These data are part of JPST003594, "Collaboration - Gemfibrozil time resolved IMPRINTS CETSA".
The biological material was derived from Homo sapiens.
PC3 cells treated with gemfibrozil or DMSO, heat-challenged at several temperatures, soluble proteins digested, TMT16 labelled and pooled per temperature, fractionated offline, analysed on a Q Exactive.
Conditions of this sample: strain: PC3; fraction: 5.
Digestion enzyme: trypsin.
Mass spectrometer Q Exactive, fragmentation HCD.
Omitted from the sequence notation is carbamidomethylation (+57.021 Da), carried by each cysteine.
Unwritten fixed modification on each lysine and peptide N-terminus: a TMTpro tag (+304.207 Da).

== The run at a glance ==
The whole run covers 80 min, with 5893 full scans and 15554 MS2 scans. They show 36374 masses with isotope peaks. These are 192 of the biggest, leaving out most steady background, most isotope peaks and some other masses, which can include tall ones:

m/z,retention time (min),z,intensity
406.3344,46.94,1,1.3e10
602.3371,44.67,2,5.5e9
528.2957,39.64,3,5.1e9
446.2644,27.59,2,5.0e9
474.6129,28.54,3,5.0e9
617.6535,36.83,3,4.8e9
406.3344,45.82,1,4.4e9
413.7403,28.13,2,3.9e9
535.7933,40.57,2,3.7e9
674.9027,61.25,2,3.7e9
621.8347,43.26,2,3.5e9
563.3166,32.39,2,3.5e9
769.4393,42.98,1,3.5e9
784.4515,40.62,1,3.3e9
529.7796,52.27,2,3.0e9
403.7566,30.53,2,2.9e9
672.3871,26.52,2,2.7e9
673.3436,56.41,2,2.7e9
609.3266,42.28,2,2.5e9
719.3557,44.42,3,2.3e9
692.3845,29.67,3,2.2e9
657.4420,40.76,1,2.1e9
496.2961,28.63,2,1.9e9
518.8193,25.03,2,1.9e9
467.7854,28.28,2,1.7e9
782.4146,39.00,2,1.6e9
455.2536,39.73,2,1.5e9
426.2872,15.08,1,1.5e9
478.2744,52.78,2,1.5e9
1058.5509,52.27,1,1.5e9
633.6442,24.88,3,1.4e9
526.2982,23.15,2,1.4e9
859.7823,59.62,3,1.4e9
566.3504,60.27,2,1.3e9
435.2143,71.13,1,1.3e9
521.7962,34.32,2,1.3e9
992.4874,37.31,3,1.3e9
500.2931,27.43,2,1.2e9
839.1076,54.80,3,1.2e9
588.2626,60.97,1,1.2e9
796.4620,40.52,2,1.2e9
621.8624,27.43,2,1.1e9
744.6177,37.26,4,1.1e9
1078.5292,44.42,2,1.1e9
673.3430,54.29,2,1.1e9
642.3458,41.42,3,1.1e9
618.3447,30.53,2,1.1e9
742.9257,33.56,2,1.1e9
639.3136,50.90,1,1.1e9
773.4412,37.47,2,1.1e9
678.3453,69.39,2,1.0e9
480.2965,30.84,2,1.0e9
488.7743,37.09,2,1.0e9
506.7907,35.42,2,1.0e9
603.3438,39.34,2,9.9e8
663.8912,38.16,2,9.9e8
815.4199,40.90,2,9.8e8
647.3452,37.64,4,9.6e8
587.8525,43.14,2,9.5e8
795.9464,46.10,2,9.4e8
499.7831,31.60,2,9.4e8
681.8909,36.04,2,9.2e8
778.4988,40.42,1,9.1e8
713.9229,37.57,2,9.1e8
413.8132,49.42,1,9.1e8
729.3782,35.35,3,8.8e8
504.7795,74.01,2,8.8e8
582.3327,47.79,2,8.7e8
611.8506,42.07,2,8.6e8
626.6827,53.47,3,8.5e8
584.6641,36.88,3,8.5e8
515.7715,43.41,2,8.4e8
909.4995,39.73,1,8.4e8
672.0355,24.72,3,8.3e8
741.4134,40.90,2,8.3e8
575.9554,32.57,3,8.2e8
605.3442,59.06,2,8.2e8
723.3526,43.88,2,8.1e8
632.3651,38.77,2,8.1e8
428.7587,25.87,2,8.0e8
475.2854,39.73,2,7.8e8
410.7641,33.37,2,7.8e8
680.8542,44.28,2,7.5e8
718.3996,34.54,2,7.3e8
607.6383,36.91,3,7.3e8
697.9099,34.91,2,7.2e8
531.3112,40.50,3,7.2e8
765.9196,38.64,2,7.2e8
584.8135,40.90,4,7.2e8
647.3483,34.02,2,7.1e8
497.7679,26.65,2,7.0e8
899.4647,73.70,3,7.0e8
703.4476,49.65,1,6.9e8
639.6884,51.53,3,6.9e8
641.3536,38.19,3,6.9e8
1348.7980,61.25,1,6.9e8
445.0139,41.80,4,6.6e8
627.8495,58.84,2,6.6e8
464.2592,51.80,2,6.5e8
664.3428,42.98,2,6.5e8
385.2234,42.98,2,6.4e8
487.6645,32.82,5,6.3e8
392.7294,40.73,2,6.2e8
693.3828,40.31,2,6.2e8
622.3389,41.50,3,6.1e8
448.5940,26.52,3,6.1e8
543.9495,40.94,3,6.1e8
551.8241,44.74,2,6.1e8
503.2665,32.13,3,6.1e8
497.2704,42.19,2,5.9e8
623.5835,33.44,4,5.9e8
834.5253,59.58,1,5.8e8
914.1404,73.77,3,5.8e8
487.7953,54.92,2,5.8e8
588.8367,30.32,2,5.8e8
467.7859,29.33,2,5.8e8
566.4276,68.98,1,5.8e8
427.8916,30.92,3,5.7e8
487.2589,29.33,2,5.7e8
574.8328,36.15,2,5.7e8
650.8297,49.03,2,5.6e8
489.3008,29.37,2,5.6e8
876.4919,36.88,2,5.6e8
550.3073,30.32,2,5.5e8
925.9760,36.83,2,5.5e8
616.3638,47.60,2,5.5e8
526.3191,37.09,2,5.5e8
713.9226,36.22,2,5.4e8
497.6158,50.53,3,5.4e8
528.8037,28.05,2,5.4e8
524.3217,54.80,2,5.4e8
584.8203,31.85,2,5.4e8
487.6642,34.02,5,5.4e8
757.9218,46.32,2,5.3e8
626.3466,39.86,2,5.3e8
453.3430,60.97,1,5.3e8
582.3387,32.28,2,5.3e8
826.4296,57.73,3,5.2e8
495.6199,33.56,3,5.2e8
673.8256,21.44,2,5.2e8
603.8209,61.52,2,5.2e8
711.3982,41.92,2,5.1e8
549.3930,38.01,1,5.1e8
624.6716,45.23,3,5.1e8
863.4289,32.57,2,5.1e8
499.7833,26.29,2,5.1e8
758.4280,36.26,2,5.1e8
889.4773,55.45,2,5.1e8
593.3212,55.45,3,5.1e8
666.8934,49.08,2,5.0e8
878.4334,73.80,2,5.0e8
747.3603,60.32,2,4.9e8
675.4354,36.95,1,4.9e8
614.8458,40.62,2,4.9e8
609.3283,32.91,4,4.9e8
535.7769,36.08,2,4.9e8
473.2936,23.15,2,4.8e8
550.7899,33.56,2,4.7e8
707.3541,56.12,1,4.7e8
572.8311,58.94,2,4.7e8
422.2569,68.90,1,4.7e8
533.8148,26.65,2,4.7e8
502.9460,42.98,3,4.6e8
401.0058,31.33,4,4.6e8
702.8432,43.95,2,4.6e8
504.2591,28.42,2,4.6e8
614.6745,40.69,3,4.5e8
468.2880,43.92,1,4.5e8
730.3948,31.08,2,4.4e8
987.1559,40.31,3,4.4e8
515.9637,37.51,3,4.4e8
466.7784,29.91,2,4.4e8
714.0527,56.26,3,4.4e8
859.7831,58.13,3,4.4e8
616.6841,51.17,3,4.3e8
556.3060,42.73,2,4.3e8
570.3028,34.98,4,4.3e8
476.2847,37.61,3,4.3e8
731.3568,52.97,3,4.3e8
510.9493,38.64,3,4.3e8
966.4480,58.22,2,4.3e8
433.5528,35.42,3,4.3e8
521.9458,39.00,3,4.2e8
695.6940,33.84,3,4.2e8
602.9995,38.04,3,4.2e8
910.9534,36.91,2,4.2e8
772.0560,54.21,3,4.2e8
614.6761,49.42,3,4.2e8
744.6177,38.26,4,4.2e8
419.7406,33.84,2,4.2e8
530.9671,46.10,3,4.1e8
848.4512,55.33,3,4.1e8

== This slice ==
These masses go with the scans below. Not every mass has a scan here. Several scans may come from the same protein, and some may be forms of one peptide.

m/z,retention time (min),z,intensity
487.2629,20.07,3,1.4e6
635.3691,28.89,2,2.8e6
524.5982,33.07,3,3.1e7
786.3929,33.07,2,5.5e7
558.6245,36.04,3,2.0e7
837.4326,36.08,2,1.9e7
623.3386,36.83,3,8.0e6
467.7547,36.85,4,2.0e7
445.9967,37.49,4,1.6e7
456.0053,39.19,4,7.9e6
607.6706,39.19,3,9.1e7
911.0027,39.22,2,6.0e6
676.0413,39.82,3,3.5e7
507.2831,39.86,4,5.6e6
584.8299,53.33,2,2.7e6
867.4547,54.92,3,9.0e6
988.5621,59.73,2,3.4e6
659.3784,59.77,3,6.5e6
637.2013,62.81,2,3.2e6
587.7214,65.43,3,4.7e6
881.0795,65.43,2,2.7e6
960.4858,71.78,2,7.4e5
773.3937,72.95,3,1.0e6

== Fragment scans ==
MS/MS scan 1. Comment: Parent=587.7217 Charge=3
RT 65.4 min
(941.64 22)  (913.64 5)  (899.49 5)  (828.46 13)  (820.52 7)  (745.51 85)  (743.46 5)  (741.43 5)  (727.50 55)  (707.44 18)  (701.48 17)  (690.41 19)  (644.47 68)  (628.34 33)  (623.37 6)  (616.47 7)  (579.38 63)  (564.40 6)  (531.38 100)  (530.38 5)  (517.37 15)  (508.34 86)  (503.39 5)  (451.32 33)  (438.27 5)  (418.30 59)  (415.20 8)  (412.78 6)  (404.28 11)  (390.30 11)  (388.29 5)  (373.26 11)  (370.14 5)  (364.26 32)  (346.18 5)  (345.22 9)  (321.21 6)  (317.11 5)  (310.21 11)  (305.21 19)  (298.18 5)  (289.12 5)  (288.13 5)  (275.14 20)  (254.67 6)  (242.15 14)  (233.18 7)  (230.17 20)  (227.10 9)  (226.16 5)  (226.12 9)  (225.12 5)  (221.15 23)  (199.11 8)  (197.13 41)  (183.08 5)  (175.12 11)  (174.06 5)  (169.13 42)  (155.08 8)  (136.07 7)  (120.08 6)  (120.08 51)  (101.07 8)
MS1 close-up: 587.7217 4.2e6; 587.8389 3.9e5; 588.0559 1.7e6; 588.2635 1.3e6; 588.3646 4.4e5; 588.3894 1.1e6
Peptide candidates:
- LLITPVLQAGK (confident)
Source protein: Lysosomal alpha-glucosidase (GAA, P10253)
Ions assigned:
| m/z | ion |
|---|---|
| 451.32 | y1 |
| 226.16 | y1++ |
| 508.34 | y2 |
| 254.67 | y2++ |
| 579.38 | y3 |
| 707.44 | y4 |
| 820.52 | y5 |
| 418.30 | b1 |
| 531.38 | b2 |
| 644.47 | b3 |
| 745.51 | b4 |
| 941.64 | b6 |
| 690.41 | y4-NH3 |
| 727.50 | b4-H2O |
| 390.30 | a1 |
| 503.39 | a2 |
| 616.47 | a3 |
| 913.64 | a6 |
| 169.13 | internal PV-CO |
| 197.13 | internal PV |
| 199.11 | internal TP |
| 242.15 | internal LQ |
| 298.18 | internal TPV |
| 310.21 | internal PVL |
| 438.27 | internal PVLQ |
| 101.07 | imm. Q |
| 305.21 | cleaved tag |

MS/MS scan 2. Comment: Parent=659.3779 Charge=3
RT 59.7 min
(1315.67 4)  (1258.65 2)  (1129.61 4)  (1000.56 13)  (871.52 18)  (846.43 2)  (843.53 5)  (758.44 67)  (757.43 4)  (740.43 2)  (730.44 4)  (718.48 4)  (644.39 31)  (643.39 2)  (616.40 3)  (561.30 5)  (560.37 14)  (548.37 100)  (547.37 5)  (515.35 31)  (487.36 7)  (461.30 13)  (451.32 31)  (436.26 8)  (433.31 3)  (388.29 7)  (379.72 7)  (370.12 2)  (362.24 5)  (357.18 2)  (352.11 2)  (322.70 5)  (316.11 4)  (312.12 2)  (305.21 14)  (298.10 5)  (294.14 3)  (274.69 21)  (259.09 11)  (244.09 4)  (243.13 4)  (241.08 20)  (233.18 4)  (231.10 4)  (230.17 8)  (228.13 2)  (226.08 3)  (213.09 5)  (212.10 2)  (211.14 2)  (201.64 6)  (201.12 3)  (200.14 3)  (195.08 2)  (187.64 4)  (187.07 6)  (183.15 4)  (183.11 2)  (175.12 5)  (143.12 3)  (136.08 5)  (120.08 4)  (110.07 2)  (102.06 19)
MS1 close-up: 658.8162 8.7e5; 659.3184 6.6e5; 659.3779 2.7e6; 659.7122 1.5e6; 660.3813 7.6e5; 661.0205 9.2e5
Peptide candidates:
- PLENLEEEGLPK (confident)
Source protein: 26S proteasome non-ATPase regulatory subunit 6 (PSMD6, Q15008)
Ions assigned:
| m/z | ion |
|---|---|
| 451.32 | y1 |
| 548.37 | y2 |
| 274.69 | y2++ |
| 718.48 | y4 |
| 515.35 | b2 |
| 644.39 | b3 |
| 758.44 | b4 |
| 871.52 | b5 |
| 1000.56 | b6 |
| 1129.61 | b7 |
| 1258.65 | b8 |
| 1315.67 | b9 |
| 433.31 | y1-H2O |
| 740.43 | b4-H2O |
| 487.36 | a2 |
| 616.40 | a3 |
| 730.44 | a4 |
| 843.53 | a5 |
| 183.15 | internal LP-CO |
| 187.07 | internal EG |
| 200.14 | internal NL-CO |
| 211.14 | internal LP |
| 226.08 | internal EN-H2O |
| 228.13 | internal NL |
| 231.10 | internal EE-CO |
| 241.08 | internal EE-H2O |
| 243.13 | internal LE |
| 244.09 | internal EN |
| 259.09 | internal EE |
| 298.10 | internal EEG-H2O |
| 316.11 | internal EEG |
| 357.18 | internal LEN |
| 102.06 | imm. E |
| 305.21 | cleaved tag |

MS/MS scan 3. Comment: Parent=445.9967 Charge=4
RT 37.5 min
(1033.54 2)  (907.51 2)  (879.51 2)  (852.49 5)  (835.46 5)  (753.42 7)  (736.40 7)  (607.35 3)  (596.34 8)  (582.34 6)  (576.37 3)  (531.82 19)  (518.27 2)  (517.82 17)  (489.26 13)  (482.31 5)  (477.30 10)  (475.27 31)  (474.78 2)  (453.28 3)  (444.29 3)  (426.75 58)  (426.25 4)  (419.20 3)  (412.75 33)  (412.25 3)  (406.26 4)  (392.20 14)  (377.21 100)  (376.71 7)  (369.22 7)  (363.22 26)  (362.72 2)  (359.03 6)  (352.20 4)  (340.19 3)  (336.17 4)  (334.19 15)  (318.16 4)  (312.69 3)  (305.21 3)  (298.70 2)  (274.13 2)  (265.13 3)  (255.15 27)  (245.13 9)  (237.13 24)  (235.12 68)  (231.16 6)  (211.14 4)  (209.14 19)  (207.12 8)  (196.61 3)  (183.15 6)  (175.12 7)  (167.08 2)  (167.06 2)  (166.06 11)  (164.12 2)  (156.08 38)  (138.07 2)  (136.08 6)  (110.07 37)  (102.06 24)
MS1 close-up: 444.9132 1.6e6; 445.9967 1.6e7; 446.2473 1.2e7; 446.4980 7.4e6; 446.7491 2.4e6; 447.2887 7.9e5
Peptide candidates:
- RYEVPLETPHVH (confident)
Source protein: Lysosomal alpha-glucosidase (GAA, P10253)
Ions assigned:
| m/z | ion |
|---|---|
| 156.08 | y1 |
| 255.15 | y2 |
| 392.20 | y3 |
| 196.61 | y3++ |
| 489.26 | y4 |
| 245.13 | y4++ |
| 231.16 | b1++ |
| 312.69 | b2++ |
| 753.42 | b3 |
| 377.21 | b3++ |
| 852.49 | b4 |
| 426.75 | b4++ |
| 475.27 | b5++ |
| 531.82 | b6++ |
| 596.34 | b7++ |
| 138.07 | y1-H2O |
| 237.13 | y2-H2O |
| 607.35 | b2-NH3 |
| 736.40 | b3-NH3 |
| 835.46 | b4-NH3 |
| 183.15 | internal PL-CO |
| 207.12 | internal PH-CO |
| 211.14 | internal PL |
| 235.12 | internal PH |
| 318.16 | internal TPH-H2O |
| 334.19 | internal PHV |
| 336.17 | internal TPH |
| 340.19 | internal PLE |
| 102.06 | imm. E |
| 110.07 | imm. H |
| 136.08 | imm. Y |
| 305.21 | cleaved tag |

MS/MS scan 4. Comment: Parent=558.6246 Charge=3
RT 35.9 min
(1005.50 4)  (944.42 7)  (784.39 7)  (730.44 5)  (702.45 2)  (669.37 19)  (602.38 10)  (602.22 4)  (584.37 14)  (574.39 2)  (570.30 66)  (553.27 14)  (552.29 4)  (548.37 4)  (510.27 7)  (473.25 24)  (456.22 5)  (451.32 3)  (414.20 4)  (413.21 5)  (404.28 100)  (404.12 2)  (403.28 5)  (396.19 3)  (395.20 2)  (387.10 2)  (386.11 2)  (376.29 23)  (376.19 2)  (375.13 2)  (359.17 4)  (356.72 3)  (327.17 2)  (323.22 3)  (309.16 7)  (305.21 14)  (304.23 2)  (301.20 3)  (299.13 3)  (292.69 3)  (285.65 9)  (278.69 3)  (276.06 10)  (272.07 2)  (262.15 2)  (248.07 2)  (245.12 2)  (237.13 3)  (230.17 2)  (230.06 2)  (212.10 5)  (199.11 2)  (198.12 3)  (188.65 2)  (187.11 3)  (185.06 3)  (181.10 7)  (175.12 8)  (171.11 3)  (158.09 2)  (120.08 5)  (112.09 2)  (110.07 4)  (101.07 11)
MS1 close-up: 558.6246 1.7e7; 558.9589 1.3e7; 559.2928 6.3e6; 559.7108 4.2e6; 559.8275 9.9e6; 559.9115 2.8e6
Peptide candidates:
- VPTQCDVPPNSR (confident)
Source protein: Lysosomal alpha-glucosidase (GAA, P10253)
Ions assigned:
| m/z | ion |
|---|---|
| 175.12 | y1 |
| 262.15 | y2 |
| 376.19 | y3 |
| 473.25 | y4 |
| 237.13 | y4++ |
| 570.30 | y5 |
| 285.65 | y5++ |
| 669.37 | y6 |
| 784.39 | y7 |
| 944.42 | y8 |
| 404.28 | b1 |
| 602.38 | b3 |
| 730.44 | b4 |
| 1005.50 | b6 |
| 158.09 | y1-NH3 |
| 245.12 | y2-NH3 |
| 359.17 | y3-NH3 |
| 456.22 | y4-NH3 |
| 552.29 | y5-H2O |
| 553.27 | y5-NH3 |
| 584.37 | b3-H2O |
| 376.29 | a1 |
| 574.39 | a3 |
| 702.45 | a4 |
| 171.11 | internal PT-CO |
| 181.10 | internal PT-H2O |
| 199.11 | internal PT |
| 212.10 | internal PN |
| 248.07 | internal CD-CO |
| 276.06 | internal CD |
| 299.13 | internal PNS |
| 309.16 | internal PPN |
| 327.17 | internal PTQ |
| 375.13 | internal CDV |
| 396.19 | internal PPNS |
| 404.12 | internal QCD |
| 602.22 | internal PTQCD |
| 101.07 | imm. Q |
| 112.09 | imm. R-NH3 |
| 305.21 | cleaved tag |

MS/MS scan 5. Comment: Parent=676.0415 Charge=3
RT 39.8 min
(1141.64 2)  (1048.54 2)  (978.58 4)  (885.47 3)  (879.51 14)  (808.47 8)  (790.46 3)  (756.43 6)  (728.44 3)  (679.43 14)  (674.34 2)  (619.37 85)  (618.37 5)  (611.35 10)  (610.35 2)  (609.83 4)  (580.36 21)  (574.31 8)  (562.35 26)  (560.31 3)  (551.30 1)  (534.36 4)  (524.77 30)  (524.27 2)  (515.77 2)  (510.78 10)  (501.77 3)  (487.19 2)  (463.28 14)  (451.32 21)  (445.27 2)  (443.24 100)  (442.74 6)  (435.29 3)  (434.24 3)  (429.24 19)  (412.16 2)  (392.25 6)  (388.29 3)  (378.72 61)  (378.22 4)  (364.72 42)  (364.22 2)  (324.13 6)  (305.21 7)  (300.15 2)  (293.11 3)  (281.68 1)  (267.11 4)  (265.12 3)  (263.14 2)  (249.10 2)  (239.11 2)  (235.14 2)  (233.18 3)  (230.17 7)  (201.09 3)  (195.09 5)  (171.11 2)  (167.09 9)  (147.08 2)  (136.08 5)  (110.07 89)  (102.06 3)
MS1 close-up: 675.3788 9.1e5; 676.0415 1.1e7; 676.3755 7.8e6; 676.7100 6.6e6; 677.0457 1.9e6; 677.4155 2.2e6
Peptide candidates:
- SAVGHEYVAEVEK (confident)
Source protein: Hematopoietic lineage cell-specific protein (HCLS1, P14317)
Ions assigned:
| m/z | ion |
|---|---|
| 451.32 | y1 |
| 580.36 | y2 |
| 679.43 | y3 |
| 808.47 | y4 |
| 879.51 | y5 |
| 978.58 | y6 |
| 1141.64 | y7 |
| 392.25 | b1 |
| 463.28 | b2 |
| 562.35 | b3 |
| 619.37 | b4 |
| 756.43 | b5 |
| 378.72 | b5++ |
| 885.47 | b6 |
| 443.24 | b6++ |
| 1048.54 | b7 |
| 524.77 | b7++ |
| 574.31 | b8++ |
| 609.83 | b9++ |
| 674.34 | b10++ |
| 281.68 | y2-H2O++ |
| 790.46 | y4-H2O |
| 445.27 | b2-H2O |
| 434.24 | b6-H2O++ |
| 515.77 | b7-H2O++ |
| 435.29 | a2 |
| 534.36 | a3 |
| 728.44 | a5 |
| 167.09 | internal GH-CO |
| 171.11 | internal AV |
| 195.09 | internal GH |
| 201.09 | internal AE |
| 235.14 | internal YV-CO |
| 239.11 | internal HE-CO |
| 249.10 | internal HE-H2O |
| 263.14 | internal YV |
| 265.12 | internal EY-CO |
| 267.11 | internal HE |
| 293.11 | internal EY |
| 300.15 | internal VAE |
| 324.13 | internal GHE |
| 487.19 | internal GHEY |
| 102.06 | imm. E |
| 110.07 | imm. H |
| 136.08 | imm. Y |
| 305.21 | cleaved tag |

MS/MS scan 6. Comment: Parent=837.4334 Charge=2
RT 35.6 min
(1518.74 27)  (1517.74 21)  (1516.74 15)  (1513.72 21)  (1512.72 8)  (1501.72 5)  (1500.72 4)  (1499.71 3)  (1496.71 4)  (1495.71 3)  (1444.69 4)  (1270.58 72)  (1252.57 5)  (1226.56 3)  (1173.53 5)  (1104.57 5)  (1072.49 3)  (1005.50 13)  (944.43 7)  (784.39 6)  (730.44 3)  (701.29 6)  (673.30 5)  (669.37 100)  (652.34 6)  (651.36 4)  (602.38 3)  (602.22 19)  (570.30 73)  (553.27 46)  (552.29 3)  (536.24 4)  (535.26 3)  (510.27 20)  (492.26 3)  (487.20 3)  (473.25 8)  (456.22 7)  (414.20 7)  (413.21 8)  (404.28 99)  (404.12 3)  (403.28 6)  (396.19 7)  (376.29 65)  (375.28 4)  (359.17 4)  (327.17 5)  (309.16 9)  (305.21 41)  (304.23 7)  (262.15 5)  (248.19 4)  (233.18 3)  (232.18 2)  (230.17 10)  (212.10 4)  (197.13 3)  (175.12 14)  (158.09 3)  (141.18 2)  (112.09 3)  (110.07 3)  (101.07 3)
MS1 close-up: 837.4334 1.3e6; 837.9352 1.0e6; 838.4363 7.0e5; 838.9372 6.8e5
The same neutral mass as scan 4, in a different charge state and at about the same time. Recurring here: that scan's b6, y1, y2, y4, y5, y6, y7 and y8.
Peptide candidates:
- VPTQCDVPPNSR (confident)
Source protein: Lysosomal alpha-glucosidase (GAA, P10253)
Ions assigned:
| m/z | ion |
|---|---|
| 175.12 | y1 |
| 262.15 | y2 |
| 473.25 | y4 |
| 570.30 | y5 |
| 669.37 | y6 |
| 784.39 | y7 |
| 944.43 | y8 |
| 1072.49 | y9 |
| 1173.53 | y10 |
| 1270.58 | y11 |
| 404.28 | b1 |
| 602.38 | b3 |
| 730.44 | b4 |
| 1005.50 | b6 |
| 1104.57 | b7 |
| 158.09 | y1-NH3 |
| 359.17 | y3-NH3 |
| 456.22 | y4-NH3 |
| 552.29 | y5-H2O |
| 553.27 | y5-NH3 |
| 651.36 | y6-H2O |
| 652.34 | y6-NH3 |
| 1252.57 | y11-H2O |
| 376.29 | a1 |
| 197.13 | internal VP |
| 212.10 | internal PN |
| 309.16 | internal PPN |
| 327.17 | internal PTQ |
| 396.19 | internal PPNS |
| 404.12 | internal QCD |
| 487.20 | internal PTQC |
| 602.22 | internal PTQCD |
| 701.29 | internal PTQCDV |
| 101.07 | imm. Q |
| 112.09 | imm. R-NH3 |
| 305.21 | cleaved tag |

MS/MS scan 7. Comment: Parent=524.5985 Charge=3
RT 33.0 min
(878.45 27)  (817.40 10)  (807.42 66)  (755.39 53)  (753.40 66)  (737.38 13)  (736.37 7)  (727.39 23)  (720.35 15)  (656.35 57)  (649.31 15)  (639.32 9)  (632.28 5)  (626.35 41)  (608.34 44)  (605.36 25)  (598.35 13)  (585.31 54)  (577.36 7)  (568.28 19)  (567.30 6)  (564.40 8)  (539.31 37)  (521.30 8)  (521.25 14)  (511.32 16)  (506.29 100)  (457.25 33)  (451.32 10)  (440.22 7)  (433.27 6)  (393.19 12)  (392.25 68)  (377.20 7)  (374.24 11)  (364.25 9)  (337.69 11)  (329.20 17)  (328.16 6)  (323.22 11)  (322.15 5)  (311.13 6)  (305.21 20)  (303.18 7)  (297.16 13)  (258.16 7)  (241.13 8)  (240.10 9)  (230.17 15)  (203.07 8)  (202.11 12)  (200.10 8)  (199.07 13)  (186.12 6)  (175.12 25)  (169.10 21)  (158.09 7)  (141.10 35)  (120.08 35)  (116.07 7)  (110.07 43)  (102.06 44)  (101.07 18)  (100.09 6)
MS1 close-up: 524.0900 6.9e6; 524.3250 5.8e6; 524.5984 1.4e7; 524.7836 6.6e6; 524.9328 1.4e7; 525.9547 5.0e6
Peptide candidates:
- SFSEPAQQAM(ox)R (confident)
Source protein: Lysosomal alpha-glucosidase (GAA, P10253)
Ions assigned:
| m/z | ion |
|---|---|
| 175.12 | y1 |
| 322.15 | y2 |
| 393.19 | y3 |
| 521.25 | y4 |
| 649.31 | y5 |
| 720.35 | y6 |
| 817.40 | y7 |
| 392.25 | b1 |
| 539.31 | b2 |
| 626.35 | b3 |
| 755.39 | b4 |
| 158.09 | y1-NH3 |
| 258.16 | y2-CH4SO |
| 329.20 | y3-CH4SO |
| 457.25 | y4-CH4SO |
| 585.31 | y5-CH4SO |
| 632.28 | y5-NH3 |
| 656.35 | y6-CH4SO |
| 753.40 | y7-CH4SO |
| 521.30 | b2-H2O |
| 608.34 | b3-H2O |
| 737.38 | b4-H2O |
| 364.25 | a1 |
| 511.32 | a2 |
| 598.35 | a3 |
| 727.39 | a4 |
| 297.16 | internal PAQ |
| 328.16 | internal AQQ |
| 101.07 | imm. Q |
| 102.06 | imm. E |
| 120.08 | imm. F |
| 305.21 | cleaved tag |

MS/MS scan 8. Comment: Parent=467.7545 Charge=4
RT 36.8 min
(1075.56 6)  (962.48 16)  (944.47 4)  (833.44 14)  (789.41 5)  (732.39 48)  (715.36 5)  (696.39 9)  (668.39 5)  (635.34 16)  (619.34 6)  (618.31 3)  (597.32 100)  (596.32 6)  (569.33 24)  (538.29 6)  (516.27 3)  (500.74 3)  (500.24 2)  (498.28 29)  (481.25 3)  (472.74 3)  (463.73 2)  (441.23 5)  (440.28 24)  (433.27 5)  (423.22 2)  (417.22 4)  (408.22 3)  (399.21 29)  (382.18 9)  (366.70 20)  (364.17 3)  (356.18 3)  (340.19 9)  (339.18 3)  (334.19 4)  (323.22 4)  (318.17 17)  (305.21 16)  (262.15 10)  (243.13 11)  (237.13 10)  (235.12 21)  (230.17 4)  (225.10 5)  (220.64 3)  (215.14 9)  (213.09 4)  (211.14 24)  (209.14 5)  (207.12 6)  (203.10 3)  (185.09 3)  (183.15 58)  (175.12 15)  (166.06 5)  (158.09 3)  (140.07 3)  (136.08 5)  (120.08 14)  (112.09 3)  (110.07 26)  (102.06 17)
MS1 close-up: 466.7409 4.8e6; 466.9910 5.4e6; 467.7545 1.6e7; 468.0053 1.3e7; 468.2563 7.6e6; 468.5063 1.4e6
Peptide candidates:
- YEVPLETPHVHSR (confident)
Source protein: Lysosomal alpha-glucosidase (GAA, P10253)
Ions assigned:
| m/z | ion |
|---|---|
| 175.12 | y1 |
| 262.15 | y2 |
| 399.21 | y3 |
| 498.28 | y4 |
| 635.34 | y5 |
| 318.17 | y5++ |
| 732.39 | y6 |
| 366.70 | y6++ |
| 833.44 | y7 |
| 417.22 | y7++ |
| 962.48 | y8 |
| 1075.56 | y9 |
| 538.29 | y9++ |
| 597.32 | b2 |
| 696.39 | b3 |
| 158.09 | y1-NH3 |
| 382.18 | y3-NH3 |
| 481.25 | y4-NH3 |
| 618.31 | y5-NH3 |
| 715.36 | y6-NH3 |
| 408.22 | y7-H2O++ |
| 944.47 | y8-H2O |
| 472.74 | y8-H2O++ |
| 440.28 | a1 |
| 569.33 | a2 |
| 668.39 | a3 |
| 183.15 | internal PL-CO |
| 207.12 | internal PH-CO |
| 209.14 | internal HV-CO |
| 211.14 | internal PL |
| 215.14 | internal LE-CO |
| 225.10 | internal HS |
| 235.12 | internal PH |
| 237.13 | internal HV |
| 243.13 | internal LE |
| 334.19 | internal PHV |
| 340.19 | internal PLE |
| 441.23 | internal PLET |
| 102.06 | imm. E |
| 110.07 | imm. H |
| 112.09 | imm. R-NH3 |
| 136.08 | imm. Y |
| 305.21 | cleaved tag |

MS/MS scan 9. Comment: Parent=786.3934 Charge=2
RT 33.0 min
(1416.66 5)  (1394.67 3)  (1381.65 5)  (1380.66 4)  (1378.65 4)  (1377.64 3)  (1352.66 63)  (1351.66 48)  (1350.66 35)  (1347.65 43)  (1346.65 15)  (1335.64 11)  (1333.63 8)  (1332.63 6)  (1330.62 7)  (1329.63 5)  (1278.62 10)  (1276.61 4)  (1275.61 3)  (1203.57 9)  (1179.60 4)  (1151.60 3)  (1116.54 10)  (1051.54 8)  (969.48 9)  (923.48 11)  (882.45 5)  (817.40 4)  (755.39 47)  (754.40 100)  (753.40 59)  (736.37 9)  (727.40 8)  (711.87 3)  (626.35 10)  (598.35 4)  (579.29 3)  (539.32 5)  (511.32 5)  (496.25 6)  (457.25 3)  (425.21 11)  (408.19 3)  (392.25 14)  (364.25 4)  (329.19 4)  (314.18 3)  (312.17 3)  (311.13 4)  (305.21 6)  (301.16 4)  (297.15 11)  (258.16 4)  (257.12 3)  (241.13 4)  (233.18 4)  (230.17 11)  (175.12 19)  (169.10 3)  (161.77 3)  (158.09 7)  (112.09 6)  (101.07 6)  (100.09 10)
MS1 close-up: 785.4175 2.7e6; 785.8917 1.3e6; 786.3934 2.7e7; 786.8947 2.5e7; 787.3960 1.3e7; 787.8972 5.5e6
Same neutral mass as scan 7, in a different charge state and at about the same time. Recurring here: that scan's b1, b2, b3, b4, y1 and y7.
Peptide candidates:
- SFSEPAQQAM(ox)R (confident)
Source protein: Lysosomal alpha-glucosidase (GAA, P10253)
Ions assigned:
| m/z | ion |
|---|---|
| 175.12 | y1 |
| 817.40 | y7 |
| 392.25 | b1 |
| 539.32 | b2 |
| 626.35 | b3 |
| 755.39 | b4 |
| 923.48 | b6 |
| 1051.54 | b7 |
| 1179.60 | b8 |
| 158.09 | y1-NH3 |
| 258.16 | y2-CH4SO |
| 329.19 | y3-CH4SO |
| 457.25 | y4-CH4SO |
| 753.40 | y7-CH4SO |
| 882.45 | y8-CH4SO |
| 969.48 | y9-CH4SO |
| 1116.54 | y10-CH4SO |
| 364.25 | a1 |
| 511.32 | a2 |
| 598.35 | a3 |
| 727.40 | a4 |
| 1151.60 | a8 |
| 754.40 | parent-CH4SO++ |
| 101.07 | imm. Q |
| 112.09 | imm. R-NH3 |
| 305.21 | cleaved tag |

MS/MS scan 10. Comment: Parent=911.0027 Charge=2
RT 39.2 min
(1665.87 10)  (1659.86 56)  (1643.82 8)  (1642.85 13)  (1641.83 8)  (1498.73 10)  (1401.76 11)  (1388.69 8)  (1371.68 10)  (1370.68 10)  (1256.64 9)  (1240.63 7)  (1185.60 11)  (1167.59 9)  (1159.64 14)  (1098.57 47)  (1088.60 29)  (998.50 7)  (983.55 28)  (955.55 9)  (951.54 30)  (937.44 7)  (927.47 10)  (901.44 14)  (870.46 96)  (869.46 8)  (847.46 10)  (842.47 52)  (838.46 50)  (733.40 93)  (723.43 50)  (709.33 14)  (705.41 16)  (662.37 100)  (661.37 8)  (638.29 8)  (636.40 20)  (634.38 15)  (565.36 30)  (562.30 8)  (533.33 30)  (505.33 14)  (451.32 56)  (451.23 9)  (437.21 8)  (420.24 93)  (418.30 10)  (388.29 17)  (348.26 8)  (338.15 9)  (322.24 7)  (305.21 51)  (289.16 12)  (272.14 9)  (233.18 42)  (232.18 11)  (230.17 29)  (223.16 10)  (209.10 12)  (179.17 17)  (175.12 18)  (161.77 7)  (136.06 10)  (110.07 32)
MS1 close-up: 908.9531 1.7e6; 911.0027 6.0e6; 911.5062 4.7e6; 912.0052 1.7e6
Peptide candidates:
- DLEAHIDSANK (confident)
Source protein: Myosin-9 (MYH9, P35579)
Ions assigned:
| m/z | ion |
|---|---|
| 451.32 | y1 |
| 565.36 | y2 |
| 636.40 | y3 |
| 723.43 | y4 |
| 838.46 | y5 |
| 951.54 | y6 |
| 1088.60 | y7 |
| 1159.64 | y8 |
| 1401.76 | y10 |
| 420.24 | b1 |
| 533.33 | b2 |
| 662.37 | b3 |
| 733.40 | b4 |
| 870.46 | b5 |
| 983.55 | b6 |
| 1098.57 | b7 |
| 1185.60 | b8 |
| 1256.64 | b9 |
| 1370.68 | b10 |
| 1167.59 | b8-H2O |
| 505.33 | a2 |
| 634.38 | a3 |
| 705.41 | a4 |
| 842.47 | a5 |
| 955.55 | a6 |
| 209.10 | internal AH |
| 338.15 | internal EAH |
| 437.21 | internal AHID |
| 451.23 | internal LEAH |
| 110.07 | imm. H |
| 305.21 | cleaved tag |
| 1371.68 | b10 isotope |

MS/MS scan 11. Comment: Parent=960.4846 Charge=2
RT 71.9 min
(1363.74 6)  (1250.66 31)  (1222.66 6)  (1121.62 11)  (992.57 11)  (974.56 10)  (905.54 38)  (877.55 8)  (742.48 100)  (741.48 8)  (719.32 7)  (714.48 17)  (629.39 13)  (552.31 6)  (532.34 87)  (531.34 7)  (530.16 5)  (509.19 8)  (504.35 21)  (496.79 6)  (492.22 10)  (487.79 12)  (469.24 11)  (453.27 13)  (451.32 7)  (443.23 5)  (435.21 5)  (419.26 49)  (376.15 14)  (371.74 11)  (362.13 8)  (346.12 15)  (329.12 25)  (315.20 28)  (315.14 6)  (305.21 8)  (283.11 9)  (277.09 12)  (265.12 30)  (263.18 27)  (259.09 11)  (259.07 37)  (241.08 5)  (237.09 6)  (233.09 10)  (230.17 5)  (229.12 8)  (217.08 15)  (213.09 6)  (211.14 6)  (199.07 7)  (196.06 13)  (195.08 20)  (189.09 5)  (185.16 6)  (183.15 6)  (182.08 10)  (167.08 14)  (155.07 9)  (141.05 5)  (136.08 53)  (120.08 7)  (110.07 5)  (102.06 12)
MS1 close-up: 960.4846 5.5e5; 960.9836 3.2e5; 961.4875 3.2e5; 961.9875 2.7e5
Peptide candidates:
- NLPIYSEEIVEM(ox)Y (confident)
Source protein: Myosin-9 (MYH9, P35579)
Ions assigned:
| m/z | ion |
|---|---|
| 182.08 | y1 |
| 329.12 | y2 |
| 419.26 | b1 |
| 532.34 | b2 |
| 629.39 | b3 |
| 742.48 | b4 |
| 905.54 | b5 |
| 992.57 | b6 |
| 1121.62 | b7 |
| 1250.66 | b8 |
| 1363.74 | b9 |
| 265.12 | y2-CH4SO |
| 974.56 | b6-H2O |
| 504.35 | a2 |
| 714.48 | a4 |
| 877.55 | a5 |
| 1222.66 | a8 |
| 183.15 | internal LP-CO |
| 189.09 | internal SE-CO |
| 199.07 | internal SE-H2O |
| 211.14 | internal LP |
| 217.08 | internal SE |
| 229.12 | internal VE |
| 241.08 | internal EE-H2O |
| 259.07 | internal EM(ox)-H2O |
| 259.09 | internal EE |
| 277.09 | internal EM(ox) |
| 346.12 | internal SEE |
| 376.15 | internal VEM(ox) |
| 509.19 | internal YSEE |
| 719.32 | internal PIYSEE |
| 102.06 | imm. E |
| 136.08 | imm. Y |
| 305.21 | cleaved tag |

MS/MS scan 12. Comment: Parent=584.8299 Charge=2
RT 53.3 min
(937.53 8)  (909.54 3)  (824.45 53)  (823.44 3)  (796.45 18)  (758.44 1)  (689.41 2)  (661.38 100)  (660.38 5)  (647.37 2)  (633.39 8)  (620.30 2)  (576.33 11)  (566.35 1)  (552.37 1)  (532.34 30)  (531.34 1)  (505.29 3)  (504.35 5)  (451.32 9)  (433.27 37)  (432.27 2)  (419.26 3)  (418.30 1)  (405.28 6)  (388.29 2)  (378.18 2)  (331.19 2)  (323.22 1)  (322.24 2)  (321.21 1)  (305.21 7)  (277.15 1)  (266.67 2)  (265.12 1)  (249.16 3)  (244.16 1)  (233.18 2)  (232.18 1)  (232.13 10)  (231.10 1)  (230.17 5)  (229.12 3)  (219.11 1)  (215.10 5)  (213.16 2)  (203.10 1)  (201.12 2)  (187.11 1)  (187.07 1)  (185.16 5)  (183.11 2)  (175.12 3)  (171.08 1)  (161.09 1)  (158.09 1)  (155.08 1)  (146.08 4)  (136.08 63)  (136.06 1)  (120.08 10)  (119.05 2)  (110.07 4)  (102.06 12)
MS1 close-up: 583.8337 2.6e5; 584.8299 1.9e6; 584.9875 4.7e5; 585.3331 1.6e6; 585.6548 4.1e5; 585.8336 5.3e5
Peptide candidates:
- QVEYLVN (leaning)
Source protein: Aspartate aminotransferase, cytoplasmic (GOT1, P17174), if the peptide is right
Ions assigned:
| m/z | ion |
|---|---|
| 232.13 | y2 |
| 433.27 | b1 |
| 532.34 | b2 |
| 661.38 | b3 |
| 824.45 | b4 |
| 937.53 | b5 |
| 215.10 | y2-NH3 |
| 405.28 | a1 |
| 504.35 | a2 |
| 633.39 | a3 |
| 796.45 | a4 |
| 909.54 | a5 |
| 185.16 | internal LV-CO |
| 201.12 | internal VE-CO |
| 213.16 | internal LV |
| 229.12 | internal VE |
| 249.16 | internal YL-CO |
| 277.15 | internal YL |
| 102.06 | imm. E |
| 136.08 | imm. Y |
| 305.21 | cleaved tag |

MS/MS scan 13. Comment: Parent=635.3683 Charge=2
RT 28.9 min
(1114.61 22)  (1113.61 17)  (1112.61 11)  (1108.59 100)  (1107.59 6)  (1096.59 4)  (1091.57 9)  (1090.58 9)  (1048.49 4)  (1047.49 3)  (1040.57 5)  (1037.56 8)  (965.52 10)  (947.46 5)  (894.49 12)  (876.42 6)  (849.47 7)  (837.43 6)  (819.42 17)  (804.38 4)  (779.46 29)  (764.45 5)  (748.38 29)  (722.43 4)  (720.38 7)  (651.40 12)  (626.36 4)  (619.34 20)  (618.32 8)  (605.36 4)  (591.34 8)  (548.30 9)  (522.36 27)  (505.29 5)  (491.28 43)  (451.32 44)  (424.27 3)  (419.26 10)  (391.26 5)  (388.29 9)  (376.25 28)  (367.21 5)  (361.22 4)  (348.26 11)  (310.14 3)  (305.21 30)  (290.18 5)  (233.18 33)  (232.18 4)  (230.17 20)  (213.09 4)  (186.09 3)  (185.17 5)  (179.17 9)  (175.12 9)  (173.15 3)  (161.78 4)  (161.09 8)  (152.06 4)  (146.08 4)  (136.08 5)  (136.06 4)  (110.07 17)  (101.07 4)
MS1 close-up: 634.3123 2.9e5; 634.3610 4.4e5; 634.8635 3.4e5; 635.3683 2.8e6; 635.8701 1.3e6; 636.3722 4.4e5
Peptide candidates:
- ADGAEAK (confident)
Source protein: Myosin-9 (MYH9, P35579)
Ions assigned:
| m/z | ion |
|---|---|
| 451.32 | y1 |
| 522.36 | y2 |
| 651.40 | y3 |
| 722.43 | y4 |
| 779.46 | y5 |
| 894.49 | y6 |
| 376.25 | b1 |
| 491.28 | b2 |
| 548.30 | b3 |
| 619.34 | b4 |
| 748.38 | b5 |
| 819.42 | b6 |
| 348.26 | a1 |
| 591.34 | a4 |
| 720.38 | a5 |
| 626.36 | parent-H2O++ |
| 305.21 | cleaved tag |

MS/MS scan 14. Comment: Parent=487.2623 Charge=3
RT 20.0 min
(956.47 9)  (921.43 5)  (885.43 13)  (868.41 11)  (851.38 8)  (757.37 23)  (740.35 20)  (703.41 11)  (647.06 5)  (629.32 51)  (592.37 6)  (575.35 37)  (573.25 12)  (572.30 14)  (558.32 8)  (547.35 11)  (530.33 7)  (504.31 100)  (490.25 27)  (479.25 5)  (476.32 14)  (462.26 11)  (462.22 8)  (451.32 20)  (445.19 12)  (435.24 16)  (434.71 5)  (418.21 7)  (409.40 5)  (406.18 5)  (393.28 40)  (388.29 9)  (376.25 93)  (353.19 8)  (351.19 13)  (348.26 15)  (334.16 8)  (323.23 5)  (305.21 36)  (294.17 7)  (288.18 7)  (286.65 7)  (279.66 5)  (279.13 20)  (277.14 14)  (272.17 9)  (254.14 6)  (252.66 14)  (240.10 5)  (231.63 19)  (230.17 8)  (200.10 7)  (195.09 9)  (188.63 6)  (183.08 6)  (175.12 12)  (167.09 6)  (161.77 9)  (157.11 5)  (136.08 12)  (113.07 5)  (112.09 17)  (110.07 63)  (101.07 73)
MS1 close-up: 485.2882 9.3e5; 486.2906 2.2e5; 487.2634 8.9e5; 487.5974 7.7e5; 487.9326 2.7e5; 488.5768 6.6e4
Peptide candidates:
- AQAQQGHRPY (confident)
Source protein: Ribosomal RNA processing protein 36 homolog (RRP36, Q96EU6)
Ions assigned:
| m/z | ion |
|---|---|
| 279.13 | y2 |
| 435.24 | y3 |
| 572.30 | y4 |
| 286.65 | y4++ |
| 629.32 | y5 |
| 757.37 | y6 |
| 885.43 | y7 |
| 956.47 | y8 |
| 376.25 | b1 |
| 504.31 | b2 |
| 575.35 | b3 |
| 703.41 | b4 |
| 418.21 | y3-NH3 |
| 740.35 | y6-NH3 |
| 868.41 | y7-NH3 |
| 434.71 | y7-NH3++ |
| 558.32 | b3-NH3 |
| 348.26 | a1 |
| 476.32 | a2 |
| 547.35 | a3 |
| 167.09 | internal GH-CO |
| 195.09 | internal GH |
| 200.10 | internal QA |
| 294.17 | internal HR |
| 351.19 | internal GHR |
| 479.25 | internal QGHR |
| 101.07 | imm. Q |
| 110.07 | imm. H |
| 112.09 | imm. R-NH3 |
| 136.08 | imm. Y |
| 305.21 | cleaved tag |

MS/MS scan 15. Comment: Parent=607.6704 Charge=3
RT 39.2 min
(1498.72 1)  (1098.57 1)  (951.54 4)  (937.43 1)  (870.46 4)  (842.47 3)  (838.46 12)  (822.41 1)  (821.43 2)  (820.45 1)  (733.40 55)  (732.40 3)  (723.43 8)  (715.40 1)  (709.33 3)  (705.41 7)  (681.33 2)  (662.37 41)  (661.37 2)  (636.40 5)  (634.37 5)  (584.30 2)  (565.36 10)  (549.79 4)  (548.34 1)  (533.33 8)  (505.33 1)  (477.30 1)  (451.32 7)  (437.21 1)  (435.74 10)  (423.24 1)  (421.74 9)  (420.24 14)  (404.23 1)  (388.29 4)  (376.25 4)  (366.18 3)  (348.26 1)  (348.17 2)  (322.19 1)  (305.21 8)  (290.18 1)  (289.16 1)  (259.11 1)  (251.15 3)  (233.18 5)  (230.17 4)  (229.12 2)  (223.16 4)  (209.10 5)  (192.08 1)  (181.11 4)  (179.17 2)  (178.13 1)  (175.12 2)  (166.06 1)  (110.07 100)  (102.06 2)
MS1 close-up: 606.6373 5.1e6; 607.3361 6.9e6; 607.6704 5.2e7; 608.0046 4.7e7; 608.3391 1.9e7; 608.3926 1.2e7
The same neutral mass as scan 10, in a different charge state and at about the same time. The peaks in common include that scan's b5, b7, y1, y2, y3, y4, y5 and y6.
Peptide candidates:
- DLEAHIDSANK (confident)
Source protein: Myosin-9 (MYH9, P35579)
Ions assigned:
| m/z | ion |
|---|---|
| 451.32 | y1 |
| 565.36 | y2 |
| 636.40 | y3 |
| 723.43 | y4 |
| 838.46 | y5 |
| 951.54 | y6 |
| 420.24 | b1 |
| 533.33 | b2 |
| 662.37 | b3 |
| 733.40 | b4 |
| 870.46 | b5 |
| 435.74 | b5++ |
| 1098.57 | b7 |
| 549.79 | b7++ |
| 548.34 | y2-NH3 |
| 820.45 | y5-H2O |
| 821.43 | y5-NH3 |
| 715.40 | b4-H2O |
| 584.30 | b8-H2O++ |
| 505.33 | a2 |
| 634.37 | a3 |
| 705.41 | a4 |
| 842.47 | a5 |
| 181.11 | internal AH-CO |
| 209.10 | internal AH |
| 223.16 | internal HI-CO |
| 229.12 | internal ID |
| 251.15 | internal HI |
| 322.19 | internal AHI |
| 366.18 | internal HID |
| 437.21 | internal AHID |
| 102.06 | imm. E |
| 110.07 | imm. H |
| 305.21 | cleaved tag |

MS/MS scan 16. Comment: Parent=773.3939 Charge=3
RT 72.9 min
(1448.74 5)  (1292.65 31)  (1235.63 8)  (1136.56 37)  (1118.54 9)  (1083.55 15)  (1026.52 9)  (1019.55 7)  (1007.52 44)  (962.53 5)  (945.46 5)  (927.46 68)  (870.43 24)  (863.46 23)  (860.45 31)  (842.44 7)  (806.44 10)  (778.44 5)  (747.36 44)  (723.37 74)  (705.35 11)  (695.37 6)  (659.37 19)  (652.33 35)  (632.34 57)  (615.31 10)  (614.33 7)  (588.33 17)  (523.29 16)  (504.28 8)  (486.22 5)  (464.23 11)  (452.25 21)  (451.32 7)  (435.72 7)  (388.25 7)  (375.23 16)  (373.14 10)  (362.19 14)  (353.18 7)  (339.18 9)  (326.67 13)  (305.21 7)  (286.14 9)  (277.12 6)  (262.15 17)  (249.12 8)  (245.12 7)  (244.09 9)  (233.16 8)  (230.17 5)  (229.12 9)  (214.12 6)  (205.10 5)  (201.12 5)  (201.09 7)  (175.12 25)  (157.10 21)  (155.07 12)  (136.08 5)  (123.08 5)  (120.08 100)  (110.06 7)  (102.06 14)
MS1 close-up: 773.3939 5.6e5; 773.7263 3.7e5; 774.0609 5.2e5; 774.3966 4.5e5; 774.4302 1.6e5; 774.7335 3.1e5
Peptide candidates:
- M(ox)AEAFGVGVEFIDQELSR (confident)
Source protein: 26S proteasome non-ATPase regulatory subunit 6 (PSMD6, Q15008)
Ions assigned:
| m/z | ion |
|---|---|
| 175.12 | y1 |
| 262.15 | y2 |
| 375.23 | y3 |
| 504.28 | y4 |
| 632.34 | y5 |
| 747.36 | y6 |
| 860.45 | y7 |
| 1007.52 | y8 |
| 1136.56 | y9 |
| 1235.63 | y10 |
| 1292.65 | y11 |
| 1448.74 | y13 |
| 452.25 | b1 |
| 523.29 | b2 |
| 652.33 | b3 |
| 723.37 | b4 |
| 870.43 | b5 |
| 927.46 | b6 |
| 1026.52 | b7 |
| 1083.55 | b8 |
| 245.12 | y2-NH3 |
| 614.33 | y5-H2O |
| 615.31 | y5-NH3 |
| 842.44 | y7-H2O |
| 1118.54 | y9-H2O |
| 588.33 | b3-CH4SO |
| 659.37 | b4-CH4SO |
| 705.35 | b4-H2O |
| 806.44 | b5-CH4SO |
| 863.46 | b6-CH4SO |
| 962.53 | b7-CH4SO |
| 1019.55 | b8-CH4SO |
| 695.37 | a4 |
| 157.10 | internal GV |
| 201.09 | internal AE |
| 201.12 | internal LS |
| 205.10 | internal FG |
| 214.12 | internal GVG |
| 229.12 | internal VE |
| 244.09 | internal DQ |
| 249.12 | internal EF-CO |
| 277.12 | internal EF |
| 286.14 | internal GVE |
| 373.14 | internal DQE |
| 486.22 | internal IDQE |
| 102.06 | imm. E |
| 120.08 | imm. F |
| 305.21 | cleaved tag |

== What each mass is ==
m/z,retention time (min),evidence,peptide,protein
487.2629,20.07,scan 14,AQAQQGHRPY,RRP36
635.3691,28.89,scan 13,ADGAEAK,MYH9
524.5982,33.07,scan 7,SFSEPAQQAM(ox)R,GAA
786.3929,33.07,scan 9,SFSEPAQQAM(ox)R,GAA
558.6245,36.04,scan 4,VPTQCDVPPNSR,GAA
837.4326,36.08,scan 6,VPTQCDVPPNSR,GAA
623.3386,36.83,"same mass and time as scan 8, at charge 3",YEVPLETPHVHSR,GAA
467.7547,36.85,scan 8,YEVPLETPHVHSR,GAA
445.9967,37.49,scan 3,RYEVPLETPHVH,GAA
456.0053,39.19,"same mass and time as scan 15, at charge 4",DLEAHIDSANK,MYH9
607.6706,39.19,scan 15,DLEAHIDSANK,MYH9
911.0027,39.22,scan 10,DLEAHIDSANK,MYH9
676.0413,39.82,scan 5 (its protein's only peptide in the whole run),SAVGHEYVAEVEK,HCLS1 (rests on one peptide)
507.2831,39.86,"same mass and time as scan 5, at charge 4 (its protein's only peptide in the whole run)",SAVGHEYVAEVEK,HCLS1 (rests on one peptide)
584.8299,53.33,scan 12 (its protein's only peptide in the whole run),QVEYLVN (uncertain),"GOT1, if the peptide is right (rests on one peptide)"
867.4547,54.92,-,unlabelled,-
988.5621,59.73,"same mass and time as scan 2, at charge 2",PLENLEEEGLPK,PSMD6
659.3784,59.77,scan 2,PLENLEEEGLPK,PSMD6
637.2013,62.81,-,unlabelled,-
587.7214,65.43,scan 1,LLITPVLQAGK,GAA
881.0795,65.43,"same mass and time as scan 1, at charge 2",LLITPVLQAGK,GAA
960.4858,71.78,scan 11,NLPIYSEEIVEM(ox)Y,MYH9
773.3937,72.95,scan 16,M(ox)AEAFGVGVEFIDQELSR,PSMD6

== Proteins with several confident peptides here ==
- Scans 1, 3, 4, 6, 7, 8 and 9: 5 peptides of Lysosomal alpha-glucosidase (GAA, P10253). These scans cover residues 78-89, 190-203, 686-696 and 750-760 of its 952 residues.
- Scans 2 and 16: 2 peptides of 26S proteasome non-ATPase regulatory subunit 6 (PSMD6, Q15008). These scans cover residues 2-13 and 319-336 of its 389 residues.
- Scans 10, 11, 13 and 15: 3 peptides of Myosin-9 (MYH9, P35579). These scans cover residues 126-138, 1621-1631 and 1951-1957 of its 1960 residues.